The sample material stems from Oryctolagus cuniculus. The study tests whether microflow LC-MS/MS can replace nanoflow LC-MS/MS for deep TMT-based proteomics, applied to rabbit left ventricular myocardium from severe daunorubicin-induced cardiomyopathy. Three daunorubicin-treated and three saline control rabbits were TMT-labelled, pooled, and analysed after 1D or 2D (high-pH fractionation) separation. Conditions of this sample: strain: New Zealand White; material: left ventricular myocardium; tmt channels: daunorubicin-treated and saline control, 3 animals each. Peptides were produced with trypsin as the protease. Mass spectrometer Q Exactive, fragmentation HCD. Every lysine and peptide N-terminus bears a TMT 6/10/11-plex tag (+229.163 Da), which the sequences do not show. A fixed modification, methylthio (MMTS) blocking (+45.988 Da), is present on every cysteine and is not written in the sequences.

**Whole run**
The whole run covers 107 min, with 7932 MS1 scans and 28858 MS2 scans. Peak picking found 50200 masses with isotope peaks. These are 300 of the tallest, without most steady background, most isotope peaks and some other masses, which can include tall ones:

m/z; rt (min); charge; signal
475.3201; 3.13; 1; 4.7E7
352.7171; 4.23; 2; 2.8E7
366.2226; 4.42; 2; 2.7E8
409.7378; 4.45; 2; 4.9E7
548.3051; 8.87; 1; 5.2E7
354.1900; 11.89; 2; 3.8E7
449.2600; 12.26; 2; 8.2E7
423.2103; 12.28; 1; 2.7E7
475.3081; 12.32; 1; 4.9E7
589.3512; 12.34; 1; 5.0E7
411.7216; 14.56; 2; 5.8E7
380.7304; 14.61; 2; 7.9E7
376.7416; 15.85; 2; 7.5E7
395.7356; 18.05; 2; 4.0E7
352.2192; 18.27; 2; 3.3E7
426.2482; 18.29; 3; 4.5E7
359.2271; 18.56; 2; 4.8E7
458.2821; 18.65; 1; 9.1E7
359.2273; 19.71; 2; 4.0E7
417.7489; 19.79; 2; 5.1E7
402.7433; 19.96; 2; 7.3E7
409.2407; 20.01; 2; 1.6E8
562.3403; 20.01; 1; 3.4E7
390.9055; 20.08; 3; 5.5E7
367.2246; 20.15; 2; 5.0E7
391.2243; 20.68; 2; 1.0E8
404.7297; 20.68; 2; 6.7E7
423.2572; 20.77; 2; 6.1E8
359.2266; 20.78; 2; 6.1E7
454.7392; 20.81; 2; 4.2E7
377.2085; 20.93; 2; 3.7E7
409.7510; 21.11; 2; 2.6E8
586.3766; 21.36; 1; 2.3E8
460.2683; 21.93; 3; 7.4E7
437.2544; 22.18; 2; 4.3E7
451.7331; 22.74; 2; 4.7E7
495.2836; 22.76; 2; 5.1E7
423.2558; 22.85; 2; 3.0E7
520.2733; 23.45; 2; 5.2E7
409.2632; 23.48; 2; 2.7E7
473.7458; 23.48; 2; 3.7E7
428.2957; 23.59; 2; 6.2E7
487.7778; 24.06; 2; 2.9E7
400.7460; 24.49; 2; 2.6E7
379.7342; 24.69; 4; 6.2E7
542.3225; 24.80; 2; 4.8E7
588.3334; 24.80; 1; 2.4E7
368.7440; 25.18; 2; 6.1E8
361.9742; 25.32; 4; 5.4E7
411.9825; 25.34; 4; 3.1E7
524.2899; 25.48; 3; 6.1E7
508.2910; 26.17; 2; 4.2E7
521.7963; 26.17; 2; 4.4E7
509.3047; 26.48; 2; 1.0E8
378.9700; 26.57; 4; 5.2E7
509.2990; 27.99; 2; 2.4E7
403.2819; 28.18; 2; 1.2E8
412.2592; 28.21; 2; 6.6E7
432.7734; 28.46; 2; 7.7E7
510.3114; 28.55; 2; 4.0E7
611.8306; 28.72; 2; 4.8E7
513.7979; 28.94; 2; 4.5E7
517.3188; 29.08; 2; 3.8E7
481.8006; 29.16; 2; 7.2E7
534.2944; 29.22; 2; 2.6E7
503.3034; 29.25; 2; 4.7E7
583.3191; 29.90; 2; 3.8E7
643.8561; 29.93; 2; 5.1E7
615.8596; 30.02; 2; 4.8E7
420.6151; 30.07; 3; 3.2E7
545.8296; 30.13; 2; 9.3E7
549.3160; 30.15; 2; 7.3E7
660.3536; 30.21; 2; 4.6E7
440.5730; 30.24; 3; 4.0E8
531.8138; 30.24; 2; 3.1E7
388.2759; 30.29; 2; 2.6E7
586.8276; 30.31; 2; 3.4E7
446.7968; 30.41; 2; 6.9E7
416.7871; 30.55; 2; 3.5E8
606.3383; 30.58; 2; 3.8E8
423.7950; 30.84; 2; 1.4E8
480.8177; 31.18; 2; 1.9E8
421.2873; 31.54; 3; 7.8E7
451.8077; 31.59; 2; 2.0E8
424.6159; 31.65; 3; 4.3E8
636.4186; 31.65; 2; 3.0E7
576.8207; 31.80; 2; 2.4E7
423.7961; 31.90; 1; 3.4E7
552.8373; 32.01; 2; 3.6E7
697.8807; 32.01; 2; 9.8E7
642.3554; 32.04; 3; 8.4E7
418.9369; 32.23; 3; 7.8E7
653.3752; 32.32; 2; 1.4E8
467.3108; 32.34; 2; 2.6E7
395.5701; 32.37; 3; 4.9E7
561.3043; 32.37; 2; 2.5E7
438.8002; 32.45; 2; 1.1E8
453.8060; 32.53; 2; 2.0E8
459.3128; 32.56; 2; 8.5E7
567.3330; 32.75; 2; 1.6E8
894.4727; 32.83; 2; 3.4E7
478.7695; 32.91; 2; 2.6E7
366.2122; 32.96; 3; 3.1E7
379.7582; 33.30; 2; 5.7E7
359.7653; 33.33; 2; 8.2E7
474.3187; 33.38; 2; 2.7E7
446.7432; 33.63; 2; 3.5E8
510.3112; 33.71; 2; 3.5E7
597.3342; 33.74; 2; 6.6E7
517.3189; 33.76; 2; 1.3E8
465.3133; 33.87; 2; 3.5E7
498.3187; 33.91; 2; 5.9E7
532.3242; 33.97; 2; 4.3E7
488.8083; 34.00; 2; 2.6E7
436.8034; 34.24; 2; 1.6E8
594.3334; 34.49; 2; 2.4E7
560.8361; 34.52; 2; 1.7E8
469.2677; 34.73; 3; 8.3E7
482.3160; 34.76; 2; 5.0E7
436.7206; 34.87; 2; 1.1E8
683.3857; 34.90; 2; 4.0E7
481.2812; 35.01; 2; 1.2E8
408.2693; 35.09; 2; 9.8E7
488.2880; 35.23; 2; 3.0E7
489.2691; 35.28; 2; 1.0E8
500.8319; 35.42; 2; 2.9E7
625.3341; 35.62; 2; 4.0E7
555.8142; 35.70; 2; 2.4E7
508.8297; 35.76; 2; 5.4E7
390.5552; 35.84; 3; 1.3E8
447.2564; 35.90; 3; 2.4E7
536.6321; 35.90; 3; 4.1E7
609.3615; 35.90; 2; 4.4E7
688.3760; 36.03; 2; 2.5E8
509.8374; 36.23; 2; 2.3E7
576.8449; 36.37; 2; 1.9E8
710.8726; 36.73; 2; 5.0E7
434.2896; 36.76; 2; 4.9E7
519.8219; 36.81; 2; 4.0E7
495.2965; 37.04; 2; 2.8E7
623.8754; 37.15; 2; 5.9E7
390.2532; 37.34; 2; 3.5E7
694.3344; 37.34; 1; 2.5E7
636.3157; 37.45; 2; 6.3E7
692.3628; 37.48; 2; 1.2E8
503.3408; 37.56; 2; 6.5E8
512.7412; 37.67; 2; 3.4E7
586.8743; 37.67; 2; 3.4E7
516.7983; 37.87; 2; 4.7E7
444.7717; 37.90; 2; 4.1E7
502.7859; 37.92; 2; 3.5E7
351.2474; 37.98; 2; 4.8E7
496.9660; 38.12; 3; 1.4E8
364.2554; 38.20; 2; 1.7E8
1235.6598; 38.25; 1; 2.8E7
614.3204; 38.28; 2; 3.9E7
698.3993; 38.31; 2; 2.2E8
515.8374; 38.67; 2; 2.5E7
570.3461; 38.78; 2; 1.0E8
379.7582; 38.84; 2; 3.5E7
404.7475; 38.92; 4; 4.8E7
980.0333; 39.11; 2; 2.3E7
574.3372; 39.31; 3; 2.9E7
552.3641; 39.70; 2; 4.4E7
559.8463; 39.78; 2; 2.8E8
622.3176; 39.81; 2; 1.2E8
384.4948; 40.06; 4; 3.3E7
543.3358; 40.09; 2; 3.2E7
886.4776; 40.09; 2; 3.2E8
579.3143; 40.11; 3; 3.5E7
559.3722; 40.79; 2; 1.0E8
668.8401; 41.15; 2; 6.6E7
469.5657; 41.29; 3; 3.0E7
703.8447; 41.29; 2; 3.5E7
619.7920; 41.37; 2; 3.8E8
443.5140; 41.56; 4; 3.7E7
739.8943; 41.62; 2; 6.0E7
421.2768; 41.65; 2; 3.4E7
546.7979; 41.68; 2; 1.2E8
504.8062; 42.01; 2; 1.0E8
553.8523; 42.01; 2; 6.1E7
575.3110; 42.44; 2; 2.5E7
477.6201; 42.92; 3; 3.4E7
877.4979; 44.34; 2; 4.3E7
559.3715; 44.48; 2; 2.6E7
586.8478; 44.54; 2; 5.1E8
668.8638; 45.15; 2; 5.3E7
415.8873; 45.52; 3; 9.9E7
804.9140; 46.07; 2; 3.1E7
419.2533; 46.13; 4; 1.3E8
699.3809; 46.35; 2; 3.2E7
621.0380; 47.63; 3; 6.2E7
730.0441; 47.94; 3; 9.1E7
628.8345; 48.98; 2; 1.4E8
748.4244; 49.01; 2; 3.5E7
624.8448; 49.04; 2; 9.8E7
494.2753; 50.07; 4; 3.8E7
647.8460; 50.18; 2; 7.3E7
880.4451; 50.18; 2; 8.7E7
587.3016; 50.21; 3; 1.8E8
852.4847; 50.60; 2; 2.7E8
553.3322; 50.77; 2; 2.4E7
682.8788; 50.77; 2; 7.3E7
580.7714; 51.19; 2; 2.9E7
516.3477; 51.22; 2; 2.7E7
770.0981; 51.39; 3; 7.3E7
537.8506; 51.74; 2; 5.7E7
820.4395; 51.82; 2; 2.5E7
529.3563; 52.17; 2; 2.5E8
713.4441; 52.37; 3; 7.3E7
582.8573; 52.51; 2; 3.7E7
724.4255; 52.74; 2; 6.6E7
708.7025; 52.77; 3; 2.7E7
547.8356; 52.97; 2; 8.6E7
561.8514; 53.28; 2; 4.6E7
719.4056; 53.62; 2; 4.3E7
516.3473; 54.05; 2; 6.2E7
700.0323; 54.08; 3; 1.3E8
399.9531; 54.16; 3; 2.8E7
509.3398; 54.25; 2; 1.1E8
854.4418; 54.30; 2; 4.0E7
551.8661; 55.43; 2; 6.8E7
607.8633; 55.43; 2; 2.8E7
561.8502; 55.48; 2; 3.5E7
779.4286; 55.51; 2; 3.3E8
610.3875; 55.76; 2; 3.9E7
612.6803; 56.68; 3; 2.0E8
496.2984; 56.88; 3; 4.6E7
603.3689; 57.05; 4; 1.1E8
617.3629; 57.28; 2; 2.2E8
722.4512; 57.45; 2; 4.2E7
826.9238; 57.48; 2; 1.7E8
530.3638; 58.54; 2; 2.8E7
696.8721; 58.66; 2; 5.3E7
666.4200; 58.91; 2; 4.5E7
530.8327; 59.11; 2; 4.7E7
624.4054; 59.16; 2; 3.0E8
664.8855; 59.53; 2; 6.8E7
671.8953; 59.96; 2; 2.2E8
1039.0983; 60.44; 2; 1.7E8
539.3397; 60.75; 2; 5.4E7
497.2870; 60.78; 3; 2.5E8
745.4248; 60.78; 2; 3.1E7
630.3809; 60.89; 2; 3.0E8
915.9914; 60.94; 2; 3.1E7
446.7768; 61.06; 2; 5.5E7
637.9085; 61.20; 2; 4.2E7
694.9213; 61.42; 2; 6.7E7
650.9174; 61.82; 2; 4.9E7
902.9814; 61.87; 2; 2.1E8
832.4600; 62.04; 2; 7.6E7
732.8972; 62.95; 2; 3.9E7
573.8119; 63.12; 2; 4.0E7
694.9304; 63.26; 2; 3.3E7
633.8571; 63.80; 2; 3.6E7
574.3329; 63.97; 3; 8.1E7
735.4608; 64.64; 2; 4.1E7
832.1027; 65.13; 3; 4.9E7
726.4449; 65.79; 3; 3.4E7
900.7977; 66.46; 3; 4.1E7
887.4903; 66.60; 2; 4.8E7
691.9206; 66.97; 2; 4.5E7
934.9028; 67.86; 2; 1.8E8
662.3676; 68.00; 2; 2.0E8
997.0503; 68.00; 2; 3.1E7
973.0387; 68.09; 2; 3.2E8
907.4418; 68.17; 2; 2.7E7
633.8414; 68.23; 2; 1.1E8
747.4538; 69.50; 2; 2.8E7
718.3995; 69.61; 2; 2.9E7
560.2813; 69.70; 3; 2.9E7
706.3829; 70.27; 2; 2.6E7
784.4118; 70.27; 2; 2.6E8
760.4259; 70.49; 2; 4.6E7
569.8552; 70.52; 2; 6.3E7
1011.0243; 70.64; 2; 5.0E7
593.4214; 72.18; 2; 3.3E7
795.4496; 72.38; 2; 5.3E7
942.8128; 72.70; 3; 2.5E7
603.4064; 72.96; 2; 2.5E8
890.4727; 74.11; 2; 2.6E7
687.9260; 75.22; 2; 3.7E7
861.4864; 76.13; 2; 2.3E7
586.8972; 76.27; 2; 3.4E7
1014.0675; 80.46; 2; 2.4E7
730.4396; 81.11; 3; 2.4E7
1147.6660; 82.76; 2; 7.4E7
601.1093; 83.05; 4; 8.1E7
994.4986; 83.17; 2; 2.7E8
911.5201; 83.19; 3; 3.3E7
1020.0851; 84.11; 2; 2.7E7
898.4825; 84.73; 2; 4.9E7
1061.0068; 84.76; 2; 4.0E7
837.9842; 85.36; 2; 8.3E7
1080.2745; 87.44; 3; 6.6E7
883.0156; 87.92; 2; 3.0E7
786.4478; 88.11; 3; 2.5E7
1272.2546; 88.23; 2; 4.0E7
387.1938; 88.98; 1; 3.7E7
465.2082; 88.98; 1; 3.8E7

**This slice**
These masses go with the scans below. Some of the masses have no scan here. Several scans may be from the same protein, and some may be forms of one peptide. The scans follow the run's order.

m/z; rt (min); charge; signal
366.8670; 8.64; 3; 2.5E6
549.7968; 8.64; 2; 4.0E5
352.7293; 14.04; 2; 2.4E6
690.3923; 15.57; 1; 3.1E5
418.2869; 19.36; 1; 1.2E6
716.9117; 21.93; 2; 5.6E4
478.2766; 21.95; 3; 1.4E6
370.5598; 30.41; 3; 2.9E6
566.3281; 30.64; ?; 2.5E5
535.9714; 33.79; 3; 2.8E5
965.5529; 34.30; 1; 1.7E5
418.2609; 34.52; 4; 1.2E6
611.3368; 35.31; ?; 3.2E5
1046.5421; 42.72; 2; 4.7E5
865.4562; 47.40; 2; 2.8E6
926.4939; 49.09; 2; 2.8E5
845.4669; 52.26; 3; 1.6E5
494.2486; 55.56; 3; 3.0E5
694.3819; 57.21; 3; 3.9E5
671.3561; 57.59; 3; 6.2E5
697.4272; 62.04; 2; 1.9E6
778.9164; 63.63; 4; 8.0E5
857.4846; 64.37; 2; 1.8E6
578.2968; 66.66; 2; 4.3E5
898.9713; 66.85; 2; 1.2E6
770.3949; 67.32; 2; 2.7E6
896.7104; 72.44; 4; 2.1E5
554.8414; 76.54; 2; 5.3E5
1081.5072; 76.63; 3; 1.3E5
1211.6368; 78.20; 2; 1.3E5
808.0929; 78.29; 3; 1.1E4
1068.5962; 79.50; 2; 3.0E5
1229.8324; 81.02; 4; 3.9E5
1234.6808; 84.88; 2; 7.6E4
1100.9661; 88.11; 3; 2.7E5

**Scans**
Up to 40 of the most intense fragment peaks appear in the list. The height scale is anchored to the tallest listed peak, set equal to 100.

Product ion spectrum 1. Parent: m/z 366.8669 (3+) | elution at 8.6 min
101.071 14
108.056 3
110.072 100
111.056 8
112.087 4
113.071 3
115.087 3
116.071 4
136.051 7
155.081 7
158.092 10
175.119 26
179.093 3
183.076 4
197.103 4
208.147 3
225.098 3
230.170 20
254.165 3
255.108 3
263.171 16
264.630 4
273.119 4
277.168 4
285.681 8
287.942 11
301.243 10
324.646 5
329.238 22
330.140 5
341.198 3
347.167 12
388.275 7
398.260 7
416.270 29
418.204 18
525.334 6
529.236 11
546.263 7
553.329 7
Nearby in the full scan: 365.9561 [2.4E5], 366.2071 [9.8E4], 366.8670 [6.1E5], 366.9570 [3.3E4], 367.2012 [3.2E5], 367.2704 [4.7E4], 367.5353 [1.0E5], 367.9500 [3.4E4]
Ions assigned:
175.119 y1 +R
347.167 y3 +GD
418.204 y4 +A
546.263 y5 +Q
329.238 b1 +V
416.270 b2 +S
553.329 b3 +H
277.168 b3^2+
341.198 b4^2+ +Q
158.092 y1-NH3
273.119 y2-NH3
330.140 y3-NH3
529.236 y5-NH3
264.630 y5-H2O^2+
398.260 b2-H2O
301.243 a1
388.275 a2
525.334 a3
197.103 internal-SH-CO
225.098 internal-SH
101.071 immonium Q
110.072 immonium H
112.087 immonium R-NH3
230.170 whole tag
Sequence: VSHQAGDR
Conf.: 0.99

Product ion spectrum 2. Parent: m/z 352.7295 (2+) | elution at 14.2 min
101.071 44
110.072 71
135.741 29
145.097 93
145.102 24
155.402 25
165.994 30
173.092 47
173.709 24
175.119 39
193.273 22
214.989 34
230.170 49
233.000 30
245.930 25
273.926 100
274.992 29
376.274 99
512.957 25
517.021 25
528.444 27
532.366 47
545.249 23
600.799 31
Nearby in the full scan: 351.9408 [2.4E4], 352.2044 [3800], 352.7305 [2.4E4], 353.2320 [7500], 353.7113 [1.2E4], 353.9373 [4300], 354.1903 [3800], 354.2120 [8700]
Ions assigned: no ion series assigned
Sequence: not identified

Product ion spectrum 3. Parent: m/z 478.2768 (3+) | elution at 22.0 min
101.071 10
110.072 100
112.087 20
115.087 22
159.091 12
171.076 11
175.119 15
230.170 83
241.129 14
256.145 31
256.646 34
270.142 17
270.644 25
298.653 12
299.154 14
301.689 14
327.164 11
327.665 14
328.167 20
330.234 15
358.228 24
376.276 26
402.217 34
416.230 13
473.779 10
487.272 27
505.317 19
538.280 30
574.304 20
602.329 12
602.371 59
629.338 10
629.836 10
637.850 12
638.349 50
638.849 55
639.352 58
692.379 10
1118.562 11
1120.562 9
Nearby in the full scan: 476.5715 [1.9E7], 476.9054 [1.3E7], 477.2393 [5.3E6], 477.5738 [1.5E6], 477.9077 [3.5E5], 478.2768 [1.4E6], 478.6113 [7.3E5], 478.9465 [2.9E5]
Ions assigned:
376.276 y1 +K
505.317 y2 +E
602.371 y3 +P
301.689 y3^2+
473.779 y6^2+ +STR
358.228 b1 +Q
487.272 b2 +E
574.304 b3 +S
416.230 b5^2+ +TR
330.234 a1
101.071 immonium Q
112.087 immonium R-NH3
230.170 whole tag
Sequence: QESTRPEK
Conf.: 0.99

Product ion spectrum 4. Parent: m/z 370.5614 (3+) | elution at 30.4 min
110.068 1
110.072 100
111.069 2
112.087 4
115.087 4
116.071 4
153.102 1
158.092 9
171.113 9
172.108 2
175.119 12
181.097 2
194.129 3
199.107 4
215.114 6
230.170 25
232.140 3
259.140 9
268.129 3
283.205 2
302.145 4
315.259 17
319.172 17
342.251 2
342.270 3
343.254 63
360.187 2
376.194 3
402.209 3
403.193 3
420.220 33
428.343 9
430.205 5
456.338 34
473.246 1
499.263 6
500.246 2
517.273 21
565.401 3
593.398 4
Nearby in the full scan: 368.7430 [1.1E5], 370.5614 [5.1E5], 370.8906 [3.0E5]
Ions assigned:
175.119 y1 +R
232.140 y2 +G
319.172 y3 +S
420.220 y4 +T
517.273 y5 +P
259.140 y5^2+
343.254 b1 +L
456.338 b2 +I
593.398 b3 +H
158.092 y1-NH3
215.114 y2-NH3
302.145 y3-NH3
402.209 y4-H2O
403.193 y4-NH3
499.263 y5-H2O
500.246 y5-NH3
315.259 a1
428.343 a2
565.401 a3
171.113 internal-PT-CO
181.097 internal-PT-H2O
199.107 internal-PT
110.072 immonium H
112.087 immonium R-NH3
230.170 whole tag
Sequence: LIHPTSGR
Conf.: 0.99

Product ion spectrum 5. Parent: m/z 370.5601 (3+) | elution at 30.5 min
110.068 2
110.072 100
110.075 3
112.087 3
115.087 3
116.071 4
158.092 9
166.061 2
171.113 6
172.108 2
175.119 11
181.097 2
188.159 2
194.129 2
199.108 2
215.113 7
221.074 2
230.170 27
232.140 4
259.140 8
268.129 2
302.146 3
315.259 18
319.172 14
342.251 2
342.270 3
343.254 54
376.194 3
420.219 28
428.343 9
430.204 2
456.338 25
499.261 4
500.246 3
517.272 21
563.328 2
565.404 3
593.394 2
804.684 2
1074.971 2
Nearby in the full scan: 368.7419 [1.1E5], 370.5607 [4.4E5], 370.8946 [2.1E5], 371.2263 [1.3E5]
Same precursor as scan 4 and at about the same time. Recurring here: that scan's b2, b3, y1, y2, y3, y4, y5 and y5^2+.
Ions assigned:
175.119 y1 +R
232.140 y2 +G
319.172 y3 +S
420.219 y4 +T
517.272 y5 +P
259.140 y5^2+
343.254 b1 +L
456.338 b2 +I
593.394 b3 +H
158.092 y1-NH3
215.113 y2-NH3
302.146 y3-NH3
499.261 y5-H2O
500.246 y5-NH3
315.259 a1
428.343 a2
565.404 a3
171.113 internal-PT-CO
181.097 internal-PT-H2O
199.108 internal-PT
110.072 immonium H
112.087 immonium R-NH3
230.170 whole tag
Sequence: LIHPTSGR
Conf.: 0.99

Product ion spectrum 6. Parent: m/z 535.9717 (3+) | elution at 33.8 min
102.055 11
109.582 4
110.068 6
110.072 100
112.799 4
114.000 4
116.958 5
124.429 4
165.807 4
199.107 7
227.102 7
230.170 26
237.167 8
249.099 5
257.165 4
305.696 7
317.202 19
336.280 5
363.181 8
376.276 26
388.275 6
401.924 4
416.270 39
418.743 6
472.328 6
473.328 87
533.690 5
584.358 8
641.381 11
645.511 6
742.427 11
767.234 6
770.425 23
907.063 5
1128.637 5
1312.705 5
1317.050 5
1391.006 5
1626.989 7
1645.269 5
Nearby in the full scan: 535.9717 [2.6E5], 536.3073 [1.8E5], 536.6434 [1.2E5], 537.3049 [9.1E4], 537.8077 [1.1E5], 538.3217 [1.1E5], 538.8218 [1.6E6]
Ions assigned:
376.276 y1 +K
473.328 y2 +P
237.167 y2^2+
305.696 y3^2+ +H
418.743 y5^2+ +PE
317.202 b1 +S
416.270 b2 +V
584.358 b4 +PA
641.381 b5 +G
770.425 b6 +E
388.275 a2
742.427 a6
199.107 internal-EP-CO
227.102 internal-EP
102.055 immonium E
110.072 immonium H
230.170 whole tag
Sequence: SVPAGEPEHPK
Conf.: 0.99

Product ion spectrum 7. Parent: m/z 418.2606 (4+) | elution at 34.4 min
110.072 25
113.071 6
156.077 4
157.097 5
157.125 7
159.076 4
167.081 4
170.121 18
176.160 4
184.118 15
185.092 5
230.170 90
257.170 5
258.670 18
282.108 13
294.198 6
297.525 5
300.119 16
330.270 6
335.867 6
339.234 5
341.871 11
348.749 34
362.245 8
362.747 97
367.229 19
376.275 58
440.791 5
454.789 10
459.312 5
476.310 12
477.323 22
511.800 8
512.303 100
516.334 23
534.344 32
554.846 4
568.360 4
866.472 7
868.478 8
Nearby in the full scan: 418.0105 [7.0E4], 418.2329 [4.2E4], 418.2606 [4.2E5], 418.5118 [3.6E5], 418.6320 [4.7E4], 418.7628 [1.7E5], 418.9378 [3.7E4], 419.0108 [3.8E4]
Ions assigned:
376.275 y1 +K
477.323 y2 +T
534.344 y3 +G
367.229 b1 +H
184.118 b1^2+
362.747 b2^2+ +K
454.789 b4^2+ +PS
512.303 b5^2+ +D
341.871 b5^3+
459.312 y2-H2O
516.334 y3-H2O
258.670 y3-H2O^2+
339.234 a1
157.097 internal-PS-CO
159.076 internal-GT
167.081 internal-PS-H2O
185.092 internal-PS
282.108 internal-PSD-H2O
300.119 internal-PSD
110.072 immonium H
230.170 whole tag
Sequence: HKPSDLGTK
Conf.: 0.99

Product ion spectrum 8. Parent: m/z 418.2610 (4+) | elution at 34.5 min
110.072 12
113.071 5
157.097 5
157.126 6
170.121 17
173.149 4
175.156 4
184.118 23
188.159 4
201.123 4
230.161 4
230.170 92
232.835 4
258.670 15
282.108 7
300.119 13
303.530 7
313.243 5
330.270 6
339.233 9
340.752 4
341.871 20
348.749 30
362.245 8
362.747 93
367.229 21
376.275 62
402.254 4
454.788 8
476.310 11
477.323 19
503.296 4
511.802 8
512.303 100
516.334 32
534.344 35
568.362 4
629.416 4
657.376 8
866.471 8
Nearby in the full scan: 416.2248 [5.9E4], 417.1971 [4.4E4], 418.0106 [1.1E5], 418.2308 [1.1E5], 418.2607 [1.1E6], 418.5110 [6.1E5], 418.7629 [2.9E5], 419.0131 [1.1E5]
The same precursor as scan 7 and at about the same time. The peaks in common include that scan's b1^2+, b2^2+, b4^2+, b5^2+, b5^3+, y1, y2 and y3.
Ions assigned:
376.275 y1 +K
477.323 y2 +T
534.344 y3 +G
367.229 b1 +H
184.118 b1^2+
362.747 b2^2+ +K
454.788 b4^2+ +PS
303.530 b4^3+
512.303 b5^2+ +D
341.871 b5^3+
230.161 y2-H2O^2+
516.334 y3-H2O
258.670 y3-H2O^2+
629.416 y4-H2O
503.296 b5-H2O^2+
339.233 a1
282.108 internal-PSD-H2O
300.119 internal-PSD
657.376 internal-KPSD
110.072 immonium H
230.170 whole tag
Sequence: HKPSDLGTK
Conf.: 0.99

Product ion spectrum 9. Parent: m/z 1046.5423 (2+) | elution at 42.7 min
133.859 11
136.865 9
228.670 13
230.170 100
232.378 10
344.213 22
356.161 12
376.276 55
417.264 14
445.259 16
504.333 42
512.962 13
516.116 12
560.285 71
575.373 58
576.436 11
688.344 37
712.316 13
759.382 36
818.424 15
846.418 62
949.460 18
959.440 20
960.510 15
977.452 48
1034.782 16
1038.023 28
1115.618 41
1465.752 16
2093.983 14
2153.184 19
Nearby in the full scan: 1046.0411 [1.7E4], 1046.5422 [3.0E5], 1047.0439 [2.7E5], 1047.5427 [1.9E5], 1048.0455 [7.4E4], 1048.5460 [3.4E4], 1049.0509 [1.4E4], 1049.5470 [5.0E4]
Ions assigned:
376.276 y1 +K
504.333 y2 +Q
575.373 y3 +A
1115.618 y8
344.213 b1 +N
445.259 b2 +T
560.285 b3 +D
688.344 b4 +Q
759.382 b5 +A
846.418 b6 +S
977.452 b7 +M
959.440 b7-H2O
417.264 a2
818.424 a6
949.460 a7
1038.023 p-NH3^2+
230.170 whole tag
Sequence: NTDQASMPENTVAQK
Conf.: 0.99

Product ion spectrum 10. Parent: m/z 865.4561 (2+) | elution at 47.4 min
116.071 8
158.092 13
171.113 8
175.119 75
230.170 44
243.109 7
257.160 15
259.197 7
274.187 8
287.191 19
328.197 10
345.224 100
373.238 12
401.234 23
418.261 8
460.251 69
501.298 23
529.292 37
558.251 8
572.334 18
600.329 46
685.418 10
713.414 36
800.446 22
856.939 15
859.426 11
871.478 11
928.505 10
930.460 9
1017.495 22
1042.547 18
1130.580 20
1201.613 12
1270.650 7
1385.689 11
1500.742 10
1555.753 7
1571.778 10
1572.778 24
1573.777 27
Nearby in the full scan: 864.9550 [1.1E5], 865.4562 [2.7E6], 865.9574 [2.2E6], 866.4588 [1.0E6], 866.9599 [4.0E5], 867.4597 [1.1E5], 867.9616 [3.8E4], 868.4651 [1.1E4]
Ions assigned:
175.119 y1 +R
274.187 y2 +V
345.224 y3 +A
460.251 y4 +D
859.426 y8
930.460 y9 +A
1017.495 y10 +S
1130.580 y11 +L
1201.613 y12 +A
287.191 b1 +G
401.234 b2 +N
529.292 b3 +Q
600.329 b4 +A
713.414 b5 +L
800.446 b6 +S
871.478 b7 +A
928.505 b8 +G
1042.547 b9 +N
1270.650 b11 +ID
1385.689 b12 +D
158.092 y1-NH3
257.160 y2-NH3
328.197 y3-NH3
558.251 y5-NH3
259.197 a1
373.238 a2
501.298 a3
572.334 a4
685.418 a5
856.939 p-NH3^2+
171.113 internal-AV
243.109 internal-NQ
230.170 whole tag
Sequence: GNQALSAGNIDDAVR
Conf.: 0.99

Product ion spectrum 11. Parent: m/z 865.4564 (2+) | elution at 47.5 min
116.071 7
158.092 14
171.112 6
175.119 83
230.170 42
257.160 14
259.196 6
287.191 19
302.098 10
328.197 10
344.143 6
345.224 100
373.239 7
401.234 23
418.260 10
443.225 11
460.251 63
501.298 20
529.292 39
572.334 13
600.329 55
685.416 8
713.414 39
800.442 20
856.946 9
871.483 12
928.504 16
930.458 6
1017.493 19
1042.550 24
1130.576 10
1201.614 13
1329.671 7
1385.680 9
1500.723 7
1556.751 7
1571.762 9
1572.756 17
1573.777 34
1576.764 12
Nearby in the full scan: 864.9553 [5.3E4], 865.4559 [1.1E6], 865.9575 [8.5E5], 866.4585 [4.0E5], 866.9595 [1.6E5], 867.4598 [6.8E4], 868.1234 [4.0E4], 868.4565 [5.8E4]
The same precursor as scan 10 and at about the same time. Shared peaks include that scan's b12, y1, y3, y4, y9, y10, y11 and y12.
Ions assigned:
175.119 y1 +R
345.224 y3 +AV
460.251 y4 +D
930.458 y9
1017.493 y10 +S
1130.576 y11 +L
1201.614 y12 +A
1329.671 y13 +Q
287.191 b1 +G
401.234 b2 +N
529.292 b3 +Q
600.329 b4 +A
713.414 b5 +L
800.442 b6 +S
871.483 b7 +A
928.504 b8 +G
1042.550 b9 +N
1385.680 b12 +IDD
158.092 y1-NH3
257.160 y2-NH3
328.197 y3-NH3
443.225 y4-NH3
259.196 a1
373.239 a2
501.298 a3
572.334 a4
685.416 a5
856.946 p-NH3^2+
171.112 internal-AV
302.098 internal-DDA
344.143 internal-IDD
230.170 whole tag
Sequence: GNQALSAGNIDDAVR
Conf.: 0.99

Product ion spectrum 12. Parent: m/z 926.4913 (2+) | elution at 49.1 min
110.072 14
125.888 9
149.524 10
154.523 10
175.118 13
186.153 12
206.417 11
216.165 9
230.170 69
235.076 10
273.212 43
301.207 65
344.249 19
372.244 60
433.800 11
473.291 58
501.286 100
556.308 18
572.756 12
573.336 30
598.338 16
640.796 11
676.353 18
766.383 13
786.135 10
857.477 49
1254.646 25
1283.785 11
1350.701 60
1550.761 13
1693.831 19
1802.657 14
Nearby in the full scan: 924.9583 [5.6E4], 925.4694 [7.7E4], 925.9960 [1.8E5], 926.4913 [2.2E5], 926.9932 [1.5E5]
Ions assigned:
175.118 y1 +R
573.336 y5
857.477 y9
1350.701 y14
301.207 b1 +A
372.244 b2 +A
501.286 b3 +E
598.338 b4 +P
556.308 y5-NH3
273.212 a1
344.249 a2
473.291 a3
230.170 whole tag
Sequence: AAEPPSPDAGGVPLTSR with an M+1 precursor
Conf.: 0.85

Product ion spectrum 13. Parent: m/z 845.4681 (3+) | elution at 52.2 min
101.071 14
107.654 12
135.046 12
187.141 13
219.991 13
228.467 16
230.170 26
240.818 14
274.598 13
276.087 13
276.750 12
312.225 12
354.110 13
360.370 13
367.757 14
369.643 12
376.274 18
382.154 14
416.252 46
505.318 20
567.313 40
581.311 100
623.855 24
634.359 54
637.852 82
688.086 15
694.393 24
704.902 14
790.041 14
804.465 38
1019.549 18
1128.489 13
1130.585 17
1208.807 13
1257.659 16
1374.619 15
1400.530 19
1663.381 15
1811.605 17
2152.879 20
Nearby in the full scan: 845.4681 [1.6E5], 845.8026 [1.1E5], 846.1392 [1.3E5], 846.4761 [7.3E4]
Ions assigned:
376.274 y1 +K
505.318 y2 +E
634.359 y3 +E
804.465 y5 +GI
1019.549 y7 +SQ
416.252 b3^2+ +KED
581.311 b6^2+ +SNE
637.852 b7^2+ +L
694.393 b8^2+ +I
1130.585 y8-NH3
1257.659 b7-NH3
101.071 immonium Q
230.170 whole tag
Sequence: KEDSNELIQSQGIEEK
Conf.: 0.99

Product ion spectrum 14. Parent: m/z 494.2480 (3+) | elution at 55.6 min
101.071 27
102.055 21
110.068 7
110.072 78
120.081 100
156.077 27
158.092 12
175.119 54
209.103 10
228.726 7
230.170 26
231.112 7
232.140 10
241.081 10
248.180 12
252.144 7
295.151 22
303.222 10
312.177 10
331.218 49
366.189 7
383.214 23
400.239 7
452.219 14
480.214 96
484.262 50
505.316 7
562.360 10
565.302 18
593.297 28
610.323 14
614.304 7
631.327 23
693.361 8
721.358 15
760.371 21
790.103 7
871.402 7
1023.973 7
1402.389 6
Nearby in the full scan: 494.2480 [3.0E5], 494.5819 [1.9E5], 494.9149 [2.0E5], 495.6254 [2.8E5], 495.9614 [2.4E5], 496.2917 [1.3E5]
Ions assigned:
175.119 y1 +R
312.177 y2 +H
383.214 y3 +A
484.262 y4 +T
631.327 y5 +F
760.371 y6 +E
331.218 b1 +T
480.214 b2 +C
593.297 b3 +I
721.358 b4 +Q
158.092 y1-NH3
295.151 y2-NH3
366.189 y3-NH3
614.304 y5-NH3
871.402 y7-NH3
303.222 a1
452.219 a2
565.302 a3
693.361 a4
209.103 internal-AH
101.071 immonium Q
102.055 immonium E
110.072 immonium H
120.081 immonium F
230.170 whole tag
Sequence: TCIQEFTAHR
Conf.: 0.99

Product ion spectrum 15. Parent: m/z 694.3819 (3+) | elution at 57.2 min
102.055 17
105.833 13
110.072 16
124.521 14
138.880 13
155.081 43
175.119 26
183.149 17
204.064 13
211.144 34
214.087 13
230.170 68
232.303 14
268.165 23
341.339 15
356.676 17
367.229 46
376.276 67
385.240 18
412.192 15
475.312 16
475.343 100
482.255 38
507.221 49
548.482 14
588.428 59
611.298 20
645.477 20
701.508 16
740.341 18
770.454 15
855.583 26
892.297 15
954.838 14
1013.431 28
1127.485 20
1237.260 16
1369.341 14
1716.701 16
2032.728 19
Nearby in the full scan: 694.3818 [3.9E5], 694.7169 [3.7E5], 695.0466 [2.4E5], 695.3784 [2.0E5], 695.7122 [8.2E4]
Ions assigned:
376.276 y1 +K
475.343 y2 +V
588.428 y3 +I
701.508 y4 +L
855.583 y6 +GP
367.229 b1 +H
482.255 b2 +N[Deamidated]
611.298 b3 +E
740.341 b4 +E
1013.431 b7 +TGD
507.221 b7^2+
1127.485 b8 +N
412.192 b5-H2O^2+
155.081 internal-GP
183.149 internal-PL-CO
211.144 internal-PL
268.165 internal-GPL
102.055 immonium E
110.072 immonium H
230.170 whole tag
Sequence: HN[Deamidated]EETGDNVGPLIVK
Conf.: 0.99

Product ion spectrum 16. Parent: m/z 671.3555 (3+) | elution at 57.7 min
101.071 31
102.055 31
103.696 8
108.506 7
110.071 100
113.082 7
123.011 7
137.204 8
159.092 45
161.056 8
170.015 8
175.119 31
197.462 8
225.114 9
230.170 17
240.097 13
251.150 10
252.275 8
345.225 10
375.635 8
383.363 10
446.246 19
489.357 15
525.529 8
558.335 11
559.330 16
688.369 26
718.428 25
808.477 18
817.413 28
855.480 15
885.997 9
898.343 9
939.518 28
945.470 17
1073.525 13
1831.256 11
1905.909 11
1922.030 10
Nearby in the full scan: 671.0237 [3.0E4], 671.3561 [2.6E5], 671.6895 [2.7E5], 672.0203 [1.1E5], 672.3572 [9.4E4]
Ions assigned:
175.119 y1 +R
345.225 y3 +GL
558.335 y5 +NV
808.477 y7 +HL
939.518 y8 +M
446.246 b2 +SE
559.330 b3 +L
688.369 b4 +E
817.413 b5 +E
945.470 b6 +Q
1073.525 b7 +Q
251.150 internal-HL
101.071 immonium Q
102.055 immonium E
110.071 immonium H
230.170 whole tag
Sequence: SELEEQQMHLNVGLR
Conf.: 0.99

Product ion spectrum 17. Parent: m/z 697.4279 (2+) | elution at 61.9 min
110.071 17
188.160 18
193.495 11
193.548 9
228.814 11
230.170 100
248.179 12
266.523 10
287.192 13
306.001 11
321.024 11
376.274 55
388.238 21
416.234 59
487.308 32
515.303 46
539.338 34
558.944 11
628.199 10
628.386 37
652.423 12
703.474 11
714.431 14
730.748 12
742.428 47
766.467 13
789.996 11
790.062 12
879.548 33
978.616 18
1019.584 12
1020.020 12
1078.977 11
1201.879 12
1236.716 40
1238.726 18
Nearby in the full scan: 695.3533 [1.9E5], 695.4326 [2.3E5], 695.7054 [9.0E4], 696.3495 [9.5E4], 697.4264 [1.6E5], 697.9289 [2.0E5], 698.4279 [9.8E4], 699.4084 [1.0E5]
Ions assigned:
376.274 y1 +K
539.338 y2 +Y
652.423 y3 +L
766.467 y4 +N
879.548 y5 +L
978.616 y6 +V
287.192 b1 +G
416.234 b2 +E
515.303 b3 +V
628.386 b4 +L
742.428 b5 +N
388.238 a2
487.308 a3
714.431 a5
230.170 whole tag
Sequence: GEVLNLYK
Conf.: 0.99

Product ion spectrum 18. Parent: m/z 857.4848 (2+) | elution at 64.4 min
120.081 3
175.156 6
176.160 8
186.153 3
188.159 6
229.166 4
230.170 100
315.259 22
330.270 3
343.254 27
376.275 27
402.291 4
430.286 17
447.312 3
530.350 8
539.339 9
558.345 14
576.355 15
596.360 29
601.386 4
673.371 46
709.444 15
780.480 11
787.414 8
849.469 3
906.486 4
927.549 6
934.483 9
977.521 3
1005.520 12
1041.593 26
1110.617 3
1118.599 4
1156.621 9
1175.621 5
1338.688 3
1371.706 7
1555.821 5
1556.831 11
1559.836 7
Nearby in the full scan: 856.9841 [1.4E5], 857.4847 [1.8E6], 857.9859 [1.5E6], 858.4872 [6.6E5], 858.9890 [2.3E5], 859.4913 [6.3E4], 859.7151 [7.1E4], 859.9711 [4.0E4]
Ions assigned:
376.275 y1 +K
539.339 y2 +Y
596.360 y3 +G
709.444 y4 +L
780.480 y5 +A
927.549 y6 +F
1041.593 y7 +N
1156.621 y8 +N[Deamidated]
1371.706 y10 +SQ
343.254 b1 +L
430.286 b2 +S
558.345 b3 +Q
673.371 b4 +N[Deamidated]
787.414 b5 +N
934.483 b6 +F
1005.520 b7 +A
1118.599 b8 +L
1175.621 b9 +G
1338.688 b10 +Y
315.259 a1
402.291 a2
530.350 a3
906.486 a6
977.521 a7
120.081 immonium F
230.170 whole tag
Sequence: LSQN[Deamidated]NFALGYK
Conf.: 0.99

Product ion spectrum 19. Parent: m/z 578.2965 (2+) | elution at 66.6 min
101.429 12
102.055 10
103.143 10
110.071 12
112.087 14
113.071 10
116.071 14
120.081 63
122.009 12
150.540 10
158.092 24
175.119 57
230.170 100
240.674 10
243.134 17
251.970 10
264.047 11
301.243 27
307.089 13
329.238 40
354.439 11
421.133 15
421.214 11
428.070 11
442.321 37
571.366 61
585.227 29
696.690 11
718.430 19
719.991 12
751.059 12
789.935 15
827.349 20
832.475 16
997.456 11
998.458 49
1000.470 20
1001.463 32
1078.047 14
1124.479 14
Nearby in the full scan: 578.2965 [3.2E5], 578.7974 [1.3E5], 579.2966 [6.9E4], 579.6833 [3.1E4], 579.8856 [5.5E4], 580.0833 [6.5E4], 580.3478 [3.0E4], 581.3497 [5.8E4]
Ions assigned:
175.119 y1 +R
585.227 y4 +FNC
827.349 y6 +LE
329.238 b1 +V
442.321 b2 +L
571.366 b3 +E
718.430 b4 +F
832.475 b5 +N
158.092 y1-NH3
307.089 y2-NH3
421.133 y3-NH3
301.243 a1
243.134 internal-LE
264.047 internal-NC
102.055 immonium E
112.087 immonium R-NH3
120.081 immonium F
230.170 whole tag
Sequence: VLEFNCR
Conf.: 0.98

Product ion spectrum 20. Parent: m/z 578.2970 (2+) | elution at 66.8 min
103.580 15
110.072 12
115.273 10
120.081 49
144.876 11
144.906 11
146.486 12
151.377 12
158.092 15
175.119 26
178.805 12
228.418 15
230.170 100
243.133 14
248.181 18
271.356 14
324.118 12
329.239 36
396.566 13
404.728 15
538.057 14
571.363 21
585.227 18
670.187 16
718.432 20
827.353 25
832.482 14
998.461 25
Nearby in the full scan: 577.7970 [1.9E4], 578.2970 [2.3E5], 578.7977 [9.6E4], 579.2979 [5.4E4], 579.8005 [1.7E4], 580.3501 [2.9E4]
Same precursor as scan 19 and at about the same time. The peaks in common include scan 19's b1, b3, b4, b5, y1, y4 and y6.
Ions assigned:
175.119 y1 +R
324.118 y2 +C
585.227 y4 +FN
827.353 y6 +LE
329.239 b1 +V
571.363 b3 +LE
718.432 b4 +F
832.482 b5 +N
158.092 y1-NH3
243.133 internal-LE
120.081 immonium F
230.170 whole tag
Sequence: VLEFNCR
Conf.: 0.95

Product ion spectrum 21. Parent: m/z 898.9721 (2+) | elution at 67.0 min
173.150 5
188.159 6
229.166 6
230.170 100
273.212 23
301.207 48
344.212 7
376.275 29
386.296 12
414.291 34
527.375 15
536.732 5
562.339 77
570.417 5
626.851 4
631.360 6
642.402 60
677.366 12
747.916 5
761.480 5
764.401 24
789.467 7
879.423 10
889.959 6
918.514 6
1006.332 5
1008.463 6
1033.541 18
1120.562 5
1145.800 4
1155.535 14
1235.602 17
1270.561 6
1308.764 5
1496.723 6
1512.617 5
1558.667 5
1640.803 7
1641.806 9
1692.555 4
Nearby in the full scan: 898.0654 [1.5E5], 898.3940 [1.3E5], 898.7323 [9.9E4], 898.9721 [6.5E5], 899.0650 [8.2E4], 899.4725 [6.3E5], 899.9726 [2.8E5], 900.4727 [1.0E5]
Ions assigned:
376.275 y1 +K
562.339 y3 +GE
677.366 y4 +N[Deamidated]
764.401 y5 +S
879.423 y6 +D
1008.463 y7 +E
1155.535 y8 +F
1270.561 y9 +D
1496.723 y11 +LL
301.207 b1 +A
414.291 b2 +L
527.375 b3 +L
642.402 b4 +D
789.467 b5 +F
918.514 b6 +E
1033.541 b7 +D
1120.562 b8 +S
1235.602 b9 +N[Deamidated]
273.212 a1
386.296 a2
761.480 a5
889.959 p-H2O^2+
230.170 whole tag
Sequence: ALLDFEDSN[Deamidated]GEK
Conf.: 0.99

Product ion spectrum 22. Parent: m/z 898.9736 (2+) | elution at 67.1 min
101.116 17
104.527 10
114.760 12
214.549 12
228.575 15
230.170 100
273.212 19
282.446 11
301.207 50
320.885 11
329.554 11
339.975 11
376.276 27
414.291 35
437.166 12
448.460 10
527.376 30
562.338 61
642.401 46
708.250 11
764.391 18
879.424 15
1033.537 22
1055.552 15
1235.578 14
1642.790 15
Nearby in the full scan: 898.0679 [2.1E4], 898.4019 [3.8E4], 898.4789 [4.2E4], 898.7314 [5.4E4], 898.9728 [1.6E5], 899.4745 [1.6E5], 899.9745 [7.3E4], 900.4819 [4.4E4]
The same precursor as scan 21 and at about the same time. Shared peaks include that scan's b2, b3, b4, b7, y1, y3, y5 and y6.
Ions assigned:
376.276 y1 +K
562.338 y3 +GE
764.391 y5 +SN[Deamidated]
879.424 y6 +D
301.207 b1 +A
414.291 b2 +L
527.376 b3 +L
642.401 b4 +D
1033.537 b7 +FED
273.212 a1
230.170 whole tag
Sequence: ALLDFEDSN[Deamidated]GEK
Conf.: 0.99

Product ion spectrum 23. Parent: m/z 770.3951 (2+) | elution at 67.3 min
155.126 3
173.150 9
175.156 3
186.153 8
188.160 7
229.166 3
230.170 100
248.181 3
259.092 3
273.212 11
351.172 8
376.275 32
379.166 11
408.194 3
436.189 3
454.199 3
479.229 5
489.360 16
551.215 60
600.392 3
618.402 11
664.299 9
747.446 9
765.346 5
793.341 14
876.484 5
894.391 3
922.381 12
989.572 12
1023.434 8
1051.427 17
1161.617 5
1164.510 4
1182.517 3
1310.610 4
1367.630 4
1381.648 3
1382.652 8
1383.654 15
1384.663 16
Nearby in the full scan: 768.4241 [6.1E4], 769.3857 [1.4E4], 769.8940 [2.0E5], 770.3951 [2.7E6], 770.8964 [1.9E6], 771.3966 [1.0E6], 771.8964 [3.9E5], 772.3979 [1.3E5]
Ions assigned:
376.275 y1 +K
489.360 y2 +L
618.402 y3 +E
747.446 y4 +E
876.484 y5 +E
989.572 y6 +L
1161.617 y8 +GD
379.166 b1 +C
436.189 b2 +G
551.215 b3 +D
664.299 b4 +L
793.341 b5 +E
922.381 b6 +E
1051.427 b7 +E
1164.510 b8 +L
600.392 y3-H2O
351.172 a1
408.194 a2
765.346 a5
894.391 a6
1023.434 a7
259.092 internal-EE
230.170 whole tag
Sequence: CGDLEEELK
Conf.: 0.99

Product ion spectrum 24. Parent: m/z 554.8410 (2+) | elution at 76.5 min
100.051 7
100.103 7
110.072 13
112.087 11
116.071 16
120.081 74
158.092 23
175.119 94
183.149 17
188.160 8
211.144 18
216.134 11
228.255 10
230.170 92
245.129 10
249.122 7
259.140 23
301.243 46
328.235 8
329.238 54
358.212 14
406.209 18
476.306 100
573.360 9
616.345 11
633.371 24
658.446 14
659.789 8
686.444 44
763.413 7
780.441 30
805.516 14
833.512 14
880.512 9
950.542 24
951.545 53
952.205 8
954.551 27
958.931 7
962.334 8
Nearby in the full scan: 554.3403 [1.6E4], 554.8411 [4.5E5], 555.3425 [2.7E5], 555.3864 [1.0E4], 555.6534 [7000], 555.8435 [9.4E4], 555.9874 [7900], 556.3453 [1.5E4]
Ions assigned:
175.119 y1 +R
633.371 y5
780.441 y6 +F
329.238 b1 +V
476.306 b2 +F
573.360 b3 +P
686.444 b4 +L
833.512 b5 +F
158.092 y1-NH3
259.140 y2-NH3
406.209 y3-NH3
616.345 y5-NH3
763.413 y6-NH3
301.243 a1
658.446 a4
805.516 a5
183.149 internal-PL-CO
211.144 internal-PL
245.129 internal-FP
249.122 internal-FT
358.212 internal-FPL
112.087 immonium R-NH3
120.081 immonium F
230.170 whole tag
Sequence: VFPLFTR
Conf.: 0.95

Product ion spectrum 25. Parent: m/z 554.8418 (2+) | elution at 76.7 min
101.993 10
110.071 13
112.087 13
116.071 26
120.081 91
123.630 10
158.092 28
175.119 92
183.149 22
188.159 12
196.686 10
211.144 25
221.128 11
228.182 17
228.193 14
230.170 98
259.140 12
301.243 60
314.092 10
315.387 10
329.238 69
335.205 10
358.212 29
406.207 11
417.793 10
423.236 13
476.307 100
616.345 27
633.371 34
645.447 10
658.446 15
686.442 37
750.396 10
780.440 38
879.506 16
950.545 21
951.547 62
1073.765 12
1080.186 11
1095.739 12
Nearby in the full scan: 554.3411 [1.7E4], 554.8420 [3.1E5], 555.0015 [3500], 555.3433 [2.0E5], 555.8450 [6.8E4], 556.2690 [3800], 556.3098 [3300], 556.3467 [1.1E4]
The same precursor as scan 24 and at about the same time. Recurring here: that scan's b1, b2, b4, y1, y5 and y6.
Ions assigned:
175.119 y1 +R
423.236 y3 +FT
633.371 y5 +PL
780.440 y6 +F
329.238 b1 +V
476.307 b2 +F
686.442 b4 +PL
158.092 y1-NH3
259.140 y2-NH3
406.207 y3-NH3
616.345 y5-NH3
301.243 a1
658.446 a4
183.149 internal-PL-CO
211.144 internal-PL
358.212 internal-FPL
112.087 immonium R-NH3
120.081 immonium F
230.170 whole tag
Sequence: VFPLFTR
Conf.: 0.65

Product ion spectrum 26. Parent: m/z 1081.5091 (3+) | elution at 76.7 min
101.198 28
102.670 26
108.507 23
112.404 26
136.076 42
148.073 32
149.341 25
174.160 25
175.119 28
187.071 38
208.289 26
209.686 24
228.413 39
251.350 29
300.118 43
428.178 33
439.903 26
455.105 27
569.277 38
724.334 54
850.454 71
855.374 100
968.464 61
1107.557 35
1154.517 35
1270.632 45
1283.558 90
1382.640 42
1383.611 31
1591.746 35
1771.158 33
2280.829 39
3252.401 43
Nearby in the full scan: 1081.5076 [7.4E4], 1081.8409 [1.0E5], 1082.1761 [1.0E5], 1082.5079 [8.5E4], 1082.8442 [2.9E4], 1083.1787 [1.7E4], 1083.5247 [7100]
Ions assigned:
175.119 y1 +R
569.277 y4 +QHE
850.454 y7 +PLA
1107.557 y9 +WA
1270.632 y10 +Y
724.334 b4
855.374 b5 +M
968.464 b6 +I
1154.517 b8 +GE
1283.558 b9 +E
1382.640 b10 +V
187.071 internal-GE
300.118 internal-PSD
428.178 internal-PSDQ
136.076 immonium Y
Sequence: SYEDMIGEEVPSDQYYWAPLAQHER
Conf.: 0.90

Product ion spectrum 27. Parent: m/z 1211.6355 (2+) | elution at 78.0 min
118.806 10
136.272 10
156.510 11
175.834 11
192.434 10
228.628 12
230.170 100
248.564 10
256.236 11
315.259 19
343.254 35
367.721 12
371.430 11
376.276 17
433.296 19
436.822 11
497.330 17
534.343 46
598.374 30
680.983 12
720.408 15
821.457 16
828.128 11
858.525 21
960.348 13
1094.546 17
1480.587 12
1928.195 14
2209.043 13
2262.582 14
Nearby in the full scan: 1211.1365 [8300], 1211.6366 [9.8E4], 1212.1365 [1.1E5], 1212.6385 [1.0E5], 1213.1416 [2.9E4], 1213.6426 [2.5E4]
Ions assigned:
376.276 y1 +K
433.296 y2 +G
534.343 y3 +T
720.408 y5 +AD
821.457 y6 +T
1094.546 y9 +SAD
343.254 b1 +L
497.330 b3-CH4SO
598.374 b4-CH4SO
858.525 b6-CH4SO
315.259 a1
230.170 whole tag
Sequence: LM[Oxidation]ATLFATYASADTADTGK
Conf.: 0.90

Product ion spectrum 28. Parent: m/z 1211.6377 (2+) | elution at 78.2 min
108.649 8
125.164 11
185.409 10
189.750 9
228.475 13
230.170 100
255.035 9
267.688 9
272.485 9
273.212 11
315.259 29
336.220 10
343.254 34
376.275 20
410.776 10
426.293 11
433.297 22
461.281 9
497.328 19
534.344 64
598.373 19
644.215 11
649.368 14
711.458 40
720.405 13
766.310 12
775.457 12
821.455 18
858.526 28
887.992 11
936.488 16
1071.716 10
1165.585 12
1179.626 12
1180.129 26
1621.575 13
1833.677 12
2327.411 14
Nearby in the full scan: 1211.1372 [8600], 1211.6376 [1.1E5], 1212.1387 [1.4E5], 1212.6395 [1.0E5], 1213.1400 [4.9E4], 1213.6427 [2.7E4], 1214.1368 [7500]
The same precursor as scan 27 and at about the same time. The peaks in common include that scan's b1, y1, y2, y3, y5 and y6.
Ions assigned:
376.275 y1 +K
433.297 y2 +G
534.344 y3 +T
649.368 y4 +D
720.405 y5 +A
821.455 y6 +T
936.488 y7 +D
1165.585 y10 +ASA
343.254 b1 +L
775.457 b5
426.293 b2-CH4SO
497.328 b3-CH4SO
598.373 b4-CH4SO
711.458 b5-CH4SO
858.526 b6-CH4SO
315.259 a1
1179.626 p-CH4SO^2+
230.170 whole tag
1180.129 p-CH4SO^2+ iso1
Sequence: LM[Oxidation]ATLFATYASADTADTGK
Conf.: 0.99

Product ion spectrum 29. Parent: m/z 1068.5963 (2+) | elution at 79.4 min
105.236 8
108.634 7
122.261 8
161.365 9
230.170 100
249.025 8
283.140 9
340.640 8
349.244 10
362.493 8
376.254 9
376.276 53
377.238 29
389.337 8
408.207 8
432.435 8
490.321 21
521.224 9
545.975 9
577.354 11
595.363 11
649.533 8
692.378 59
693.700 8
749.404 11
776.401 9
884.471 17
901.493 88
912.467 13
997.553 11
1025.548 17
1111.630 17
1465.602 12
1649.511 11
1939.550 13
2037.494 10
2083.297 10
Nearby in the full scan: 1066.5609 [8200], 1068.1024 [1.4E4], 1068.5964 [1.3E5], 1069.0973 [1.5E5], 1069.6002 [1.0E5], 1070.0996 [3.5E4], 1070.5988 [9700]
Ions assigned:
376.276 y1 +K
901.493 y6
1111.630 y8 +PI
377.238 b1 +F
490.321 b2 +L
577.354 b3 +S
692.378 b4 +N[Deamidated]
749.404 b5 +G
912.467 b6 +Y
1025.548 b7 +I
884.471 y6-NH3
997.553 y7-NH3
349.244 a1
283.140 internal-PGQ
230.170 whole tag
Sequence: FLSN[Deamidated]GYIPIPGQQDK
Conf.: 0.99

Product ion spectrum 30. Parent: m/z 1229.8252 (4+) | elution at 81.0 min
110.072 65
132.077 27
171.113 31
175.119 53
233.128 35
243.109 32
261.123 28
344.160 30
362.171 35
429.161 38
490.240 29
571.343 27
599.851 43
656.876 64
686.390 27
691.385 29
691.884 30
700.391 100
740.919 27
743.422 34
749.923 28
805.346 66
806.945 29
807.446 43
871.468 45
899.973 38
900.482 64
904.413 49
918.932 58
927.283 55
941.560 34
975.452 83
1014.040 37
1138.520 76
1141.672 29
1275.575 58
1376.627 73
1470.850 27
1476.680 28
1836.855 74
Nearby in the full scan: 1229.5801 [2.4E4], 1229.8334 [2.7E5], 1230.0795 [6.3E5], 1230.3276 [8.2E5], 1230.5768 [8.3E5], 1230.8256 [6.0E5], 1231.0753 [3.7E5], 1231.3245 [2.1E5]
Ions assigned:
175.119 y1 +R
490.240 y3 +WE
805.346 y6 +GEE
904.413 y7 +V
975.452 y8 +A
1138.520 y9 +Y
1275.575 y10 +H
1376.627 y11 +T
1836.855 y15
918.932 y15^2+
743.422 b4
941.560 b6 +VV
1141.672 b8 +TV
571.343 b8^2+
599.851 b9^2+ +G
656.876 b10^2+ +N
700.391 b11^2+ +S
749.923 b12^2+ +V
806.945 b13^2+ +N
871.468 b14^2+ +E
899.973 b15^2+ +G
691.385 b11-H2O^2+
691.884 b11-NH3^2+
740.919 b12-H2O^2+
171.113 internal-GL
233.128 internal-PY-CO
243.109 internal-NQ
261.123 internal-PY
344.160 internal-PYT-H2O
362.171 internal-PYT
429.161 internal-PTDD
110.072 immonium H
807.446 b13^2+ iso1
900.482 b15^2+ iso1
Sequence: VREEVVTVGNSVNEGLNQPTDDSCFDPYTVTHYAVGEEWER
Conf.: 0.90

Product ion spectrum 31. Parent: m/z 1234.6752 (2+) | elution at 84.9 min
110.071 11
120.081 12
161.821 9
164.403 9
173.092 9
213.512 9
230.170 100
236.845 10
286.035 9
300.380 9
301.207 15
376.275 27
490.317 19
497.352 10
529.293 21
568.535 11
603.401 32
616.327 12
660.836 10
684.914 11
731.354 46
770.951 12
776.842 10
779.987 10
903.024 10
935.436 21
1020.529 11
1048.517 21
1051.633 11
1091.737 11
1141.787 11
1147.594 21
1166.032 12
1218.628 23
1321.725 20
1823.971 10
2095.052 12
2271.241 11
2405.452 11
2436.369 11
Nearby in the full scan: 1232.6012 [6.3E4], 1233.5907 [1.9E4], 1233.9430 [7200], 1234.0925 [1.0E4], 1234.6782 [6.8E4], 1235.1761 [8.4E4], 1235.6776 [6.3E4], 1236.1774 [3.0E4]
Ions assigned:
376.275 y1 +K
490.317 y2 +N
603.401 y3 +I
1321.725 y10
301.207 b1 +A
529.293 b3 +NN
616.327 b4 +S
731.354 b5 +D
935.436 b7 +FG
1048.517 b8 +L
1147.594 b9 +V
1218.628 b10 +A
1020.529 a8
120.081 immonium F
230.170 whole tag
Sequence: ANNSDFGLVAAVFTNDINK
Conf.: 0.90

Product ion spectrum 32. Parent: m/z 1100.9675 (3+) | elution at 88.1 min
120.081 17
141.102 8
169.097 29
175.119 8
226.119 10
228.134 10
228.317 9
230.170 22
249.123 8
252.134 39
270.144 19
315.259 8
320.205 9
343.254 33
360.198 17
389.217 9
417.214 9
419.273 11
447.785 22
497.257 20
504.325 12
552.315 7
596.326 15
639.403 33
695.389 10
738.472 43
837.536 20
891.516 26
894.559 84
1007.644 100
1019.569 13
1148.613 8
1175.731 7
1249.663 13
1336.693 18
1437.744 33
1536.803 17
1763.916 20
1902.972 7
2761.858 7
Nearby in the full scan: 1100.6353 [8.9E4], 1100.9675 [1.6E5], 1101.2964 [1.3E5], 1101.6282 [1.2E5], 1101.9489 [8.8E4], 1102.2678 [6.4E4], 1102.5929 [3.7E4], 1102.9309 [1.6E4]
Ions assigned:
175.119 y1 +R
360.198 y3 +GQ
497.257 y4 +H
596.326 y5 +V
695.389 y6 +V
891.516 y8 +PV
1019.569 y9 +Q
1148.613 y10 +E
1249.663 y11 +T
1336.693 y12 +S
1437.744 y13 +T
1536.803 y14 +V
1763.916 y17 +GGL
343.254 b1 +L
639.403 b5
738.472 b6 +V
837.536 b7 +V
894.559 b8 +G
1007.644 b9 +I
1175.731 b11 +PA
389.217 y7-NH3^2+
315.259 a1
141.102 internal-PA-CO
169.097 internal-PA
226.119 internal-QP
228.134 internal-GAV
249.123 internal-TF
252.134 internal-PAT-H2O
270.144 internal-PAT
417.214 internal-PATF
120.081 immonium F
230.170 whole tag
Sequence: LPAGAVVGIPATFLGGLVTSTEQPVVVHGQR with an M+1 precursor
Conf.: 0.99

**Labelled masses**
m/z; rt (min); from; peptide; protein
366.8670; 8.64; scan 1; VSHQAGDR; MVP
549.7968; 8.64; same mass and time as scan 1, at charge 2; VSHQAGDR; MVP
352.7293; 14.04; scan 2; unlabelled; -
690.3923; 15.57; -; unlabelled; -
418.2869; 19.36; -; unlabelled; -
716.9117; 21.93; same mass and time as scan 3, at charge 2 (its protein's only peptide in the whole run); QESTRPEK; TRIM55 (rests on one peptide)
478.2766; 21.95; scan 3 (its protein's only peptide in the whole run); QESTRPEK; TRIM55 (rests on one peptide)
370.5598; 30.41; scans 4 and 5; LIHPTSGR; AK2
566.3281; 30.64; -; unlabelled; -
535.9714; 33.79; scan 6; SVPAGEPEHPK; AK2
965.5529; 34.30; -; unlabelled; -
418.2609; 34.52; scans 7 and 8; HKPSDLGTK; STIP1
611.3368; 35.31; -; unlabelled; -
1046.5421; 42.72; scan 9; NTDQASMPENTVAQK; MYH10
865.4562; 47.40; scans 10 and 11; GNQALSAGNIDDAVR; STIP1
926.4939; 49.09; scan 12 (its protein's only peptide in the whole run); AAEPPSPDAGGVPLTSR with an M+1 precursor; SUPV3L1 (rests on one peptide)
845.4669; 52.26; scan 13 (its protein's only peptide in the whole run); KEDSNELIQSQGIEEK; ATE1 (rests on one peptide)
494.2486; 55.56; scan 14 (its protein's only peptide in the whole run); TCIQEFTAHR; STRN (rests on one peptide)
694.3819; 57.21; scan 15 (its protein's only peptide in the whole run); HN[Deamidated]EETGDNVGPLIVK; CISD1 (rests on one peptide)
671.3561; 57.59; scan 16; SELEEQQMHLNVGLR; Dynein cytoplasmic 1 heavy chain 1 (A0A5F9DQX8)
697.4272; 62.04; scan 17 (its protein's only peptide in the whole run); GEVLNLYK; ETFRF1 (rests on one peptide)
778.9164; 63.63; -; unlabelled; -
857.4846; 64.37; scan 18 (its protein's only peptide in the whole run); LSQN[Deamidated]NFALGYK; VDAC3 (rests on one peptide)
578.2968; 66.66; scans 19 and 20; VLEFNCR; GART
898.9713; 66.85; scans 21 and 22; ALLDFEDSN[Deamidated]GEK; MVP
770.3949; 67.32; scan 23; CGDLEEELK; TPM2
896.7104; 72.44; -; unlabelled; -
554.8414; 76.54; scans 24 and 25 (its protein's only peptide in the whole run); VFPLFTR; NPEPL1 (rests on one peptide)
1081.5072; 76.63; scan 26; SYEDMIGEEVPSDQYYWAPLAQHER; CTNND1
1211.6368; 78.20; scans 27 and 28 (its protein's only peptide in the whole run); LM[Oxidation]ATLFATYASADTADTGK; myh6 (rests on one peptide)
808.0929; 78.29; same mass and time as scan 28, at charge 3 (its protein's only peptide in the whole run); LM[Oxidation]ATLFATYASADTADTGK; myh6 (rests on one peptide)
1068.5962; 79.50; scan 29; FLSN[Deamidated]GYIPIPGQQDK; MYH10
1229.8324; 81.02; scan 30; VREEVVTVGNSVNEGLNQPTDDSCFDPYTVTHYAVGEEWER; -
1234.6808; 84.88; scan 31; ANNSDFGLVAAVFTNDINK; ALDH1A2
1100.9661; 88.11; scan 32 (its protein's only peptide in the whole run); LPAGAVVGIPATFLGGLVTSTEQPVVVHGQR with an M+1 precursor; TMEM177 (rests on one peptide)

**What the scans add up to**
- Scans 1, 21 and 22: 2 peptides of Major vault protein (MVP, G1SVM1). These scans cover residues 125-136 and 349-356 of its 890 residues.
- Scans 4, 5 and 6: 2 peptides of Adenylate kinase 2, mitochondrial (AK2, A0A5F9DRD9). These scans cover residues 4-14 and 163-170 of its 252 residues.
- Scans 7, 8, 10 and 11: 2 peptides of Stress-induced-phosphoprotein 1 (STIP1, A0A5F9C7Q4). These scans cover residues 57-71 and 207-215 of its 589 residues.
- Scans 9 and 29: 2 peptides of Myosin-10 (MYH10, A0A5F9CXR1). These scans cover residues 319-333 and 376-390 of its 2007 residues.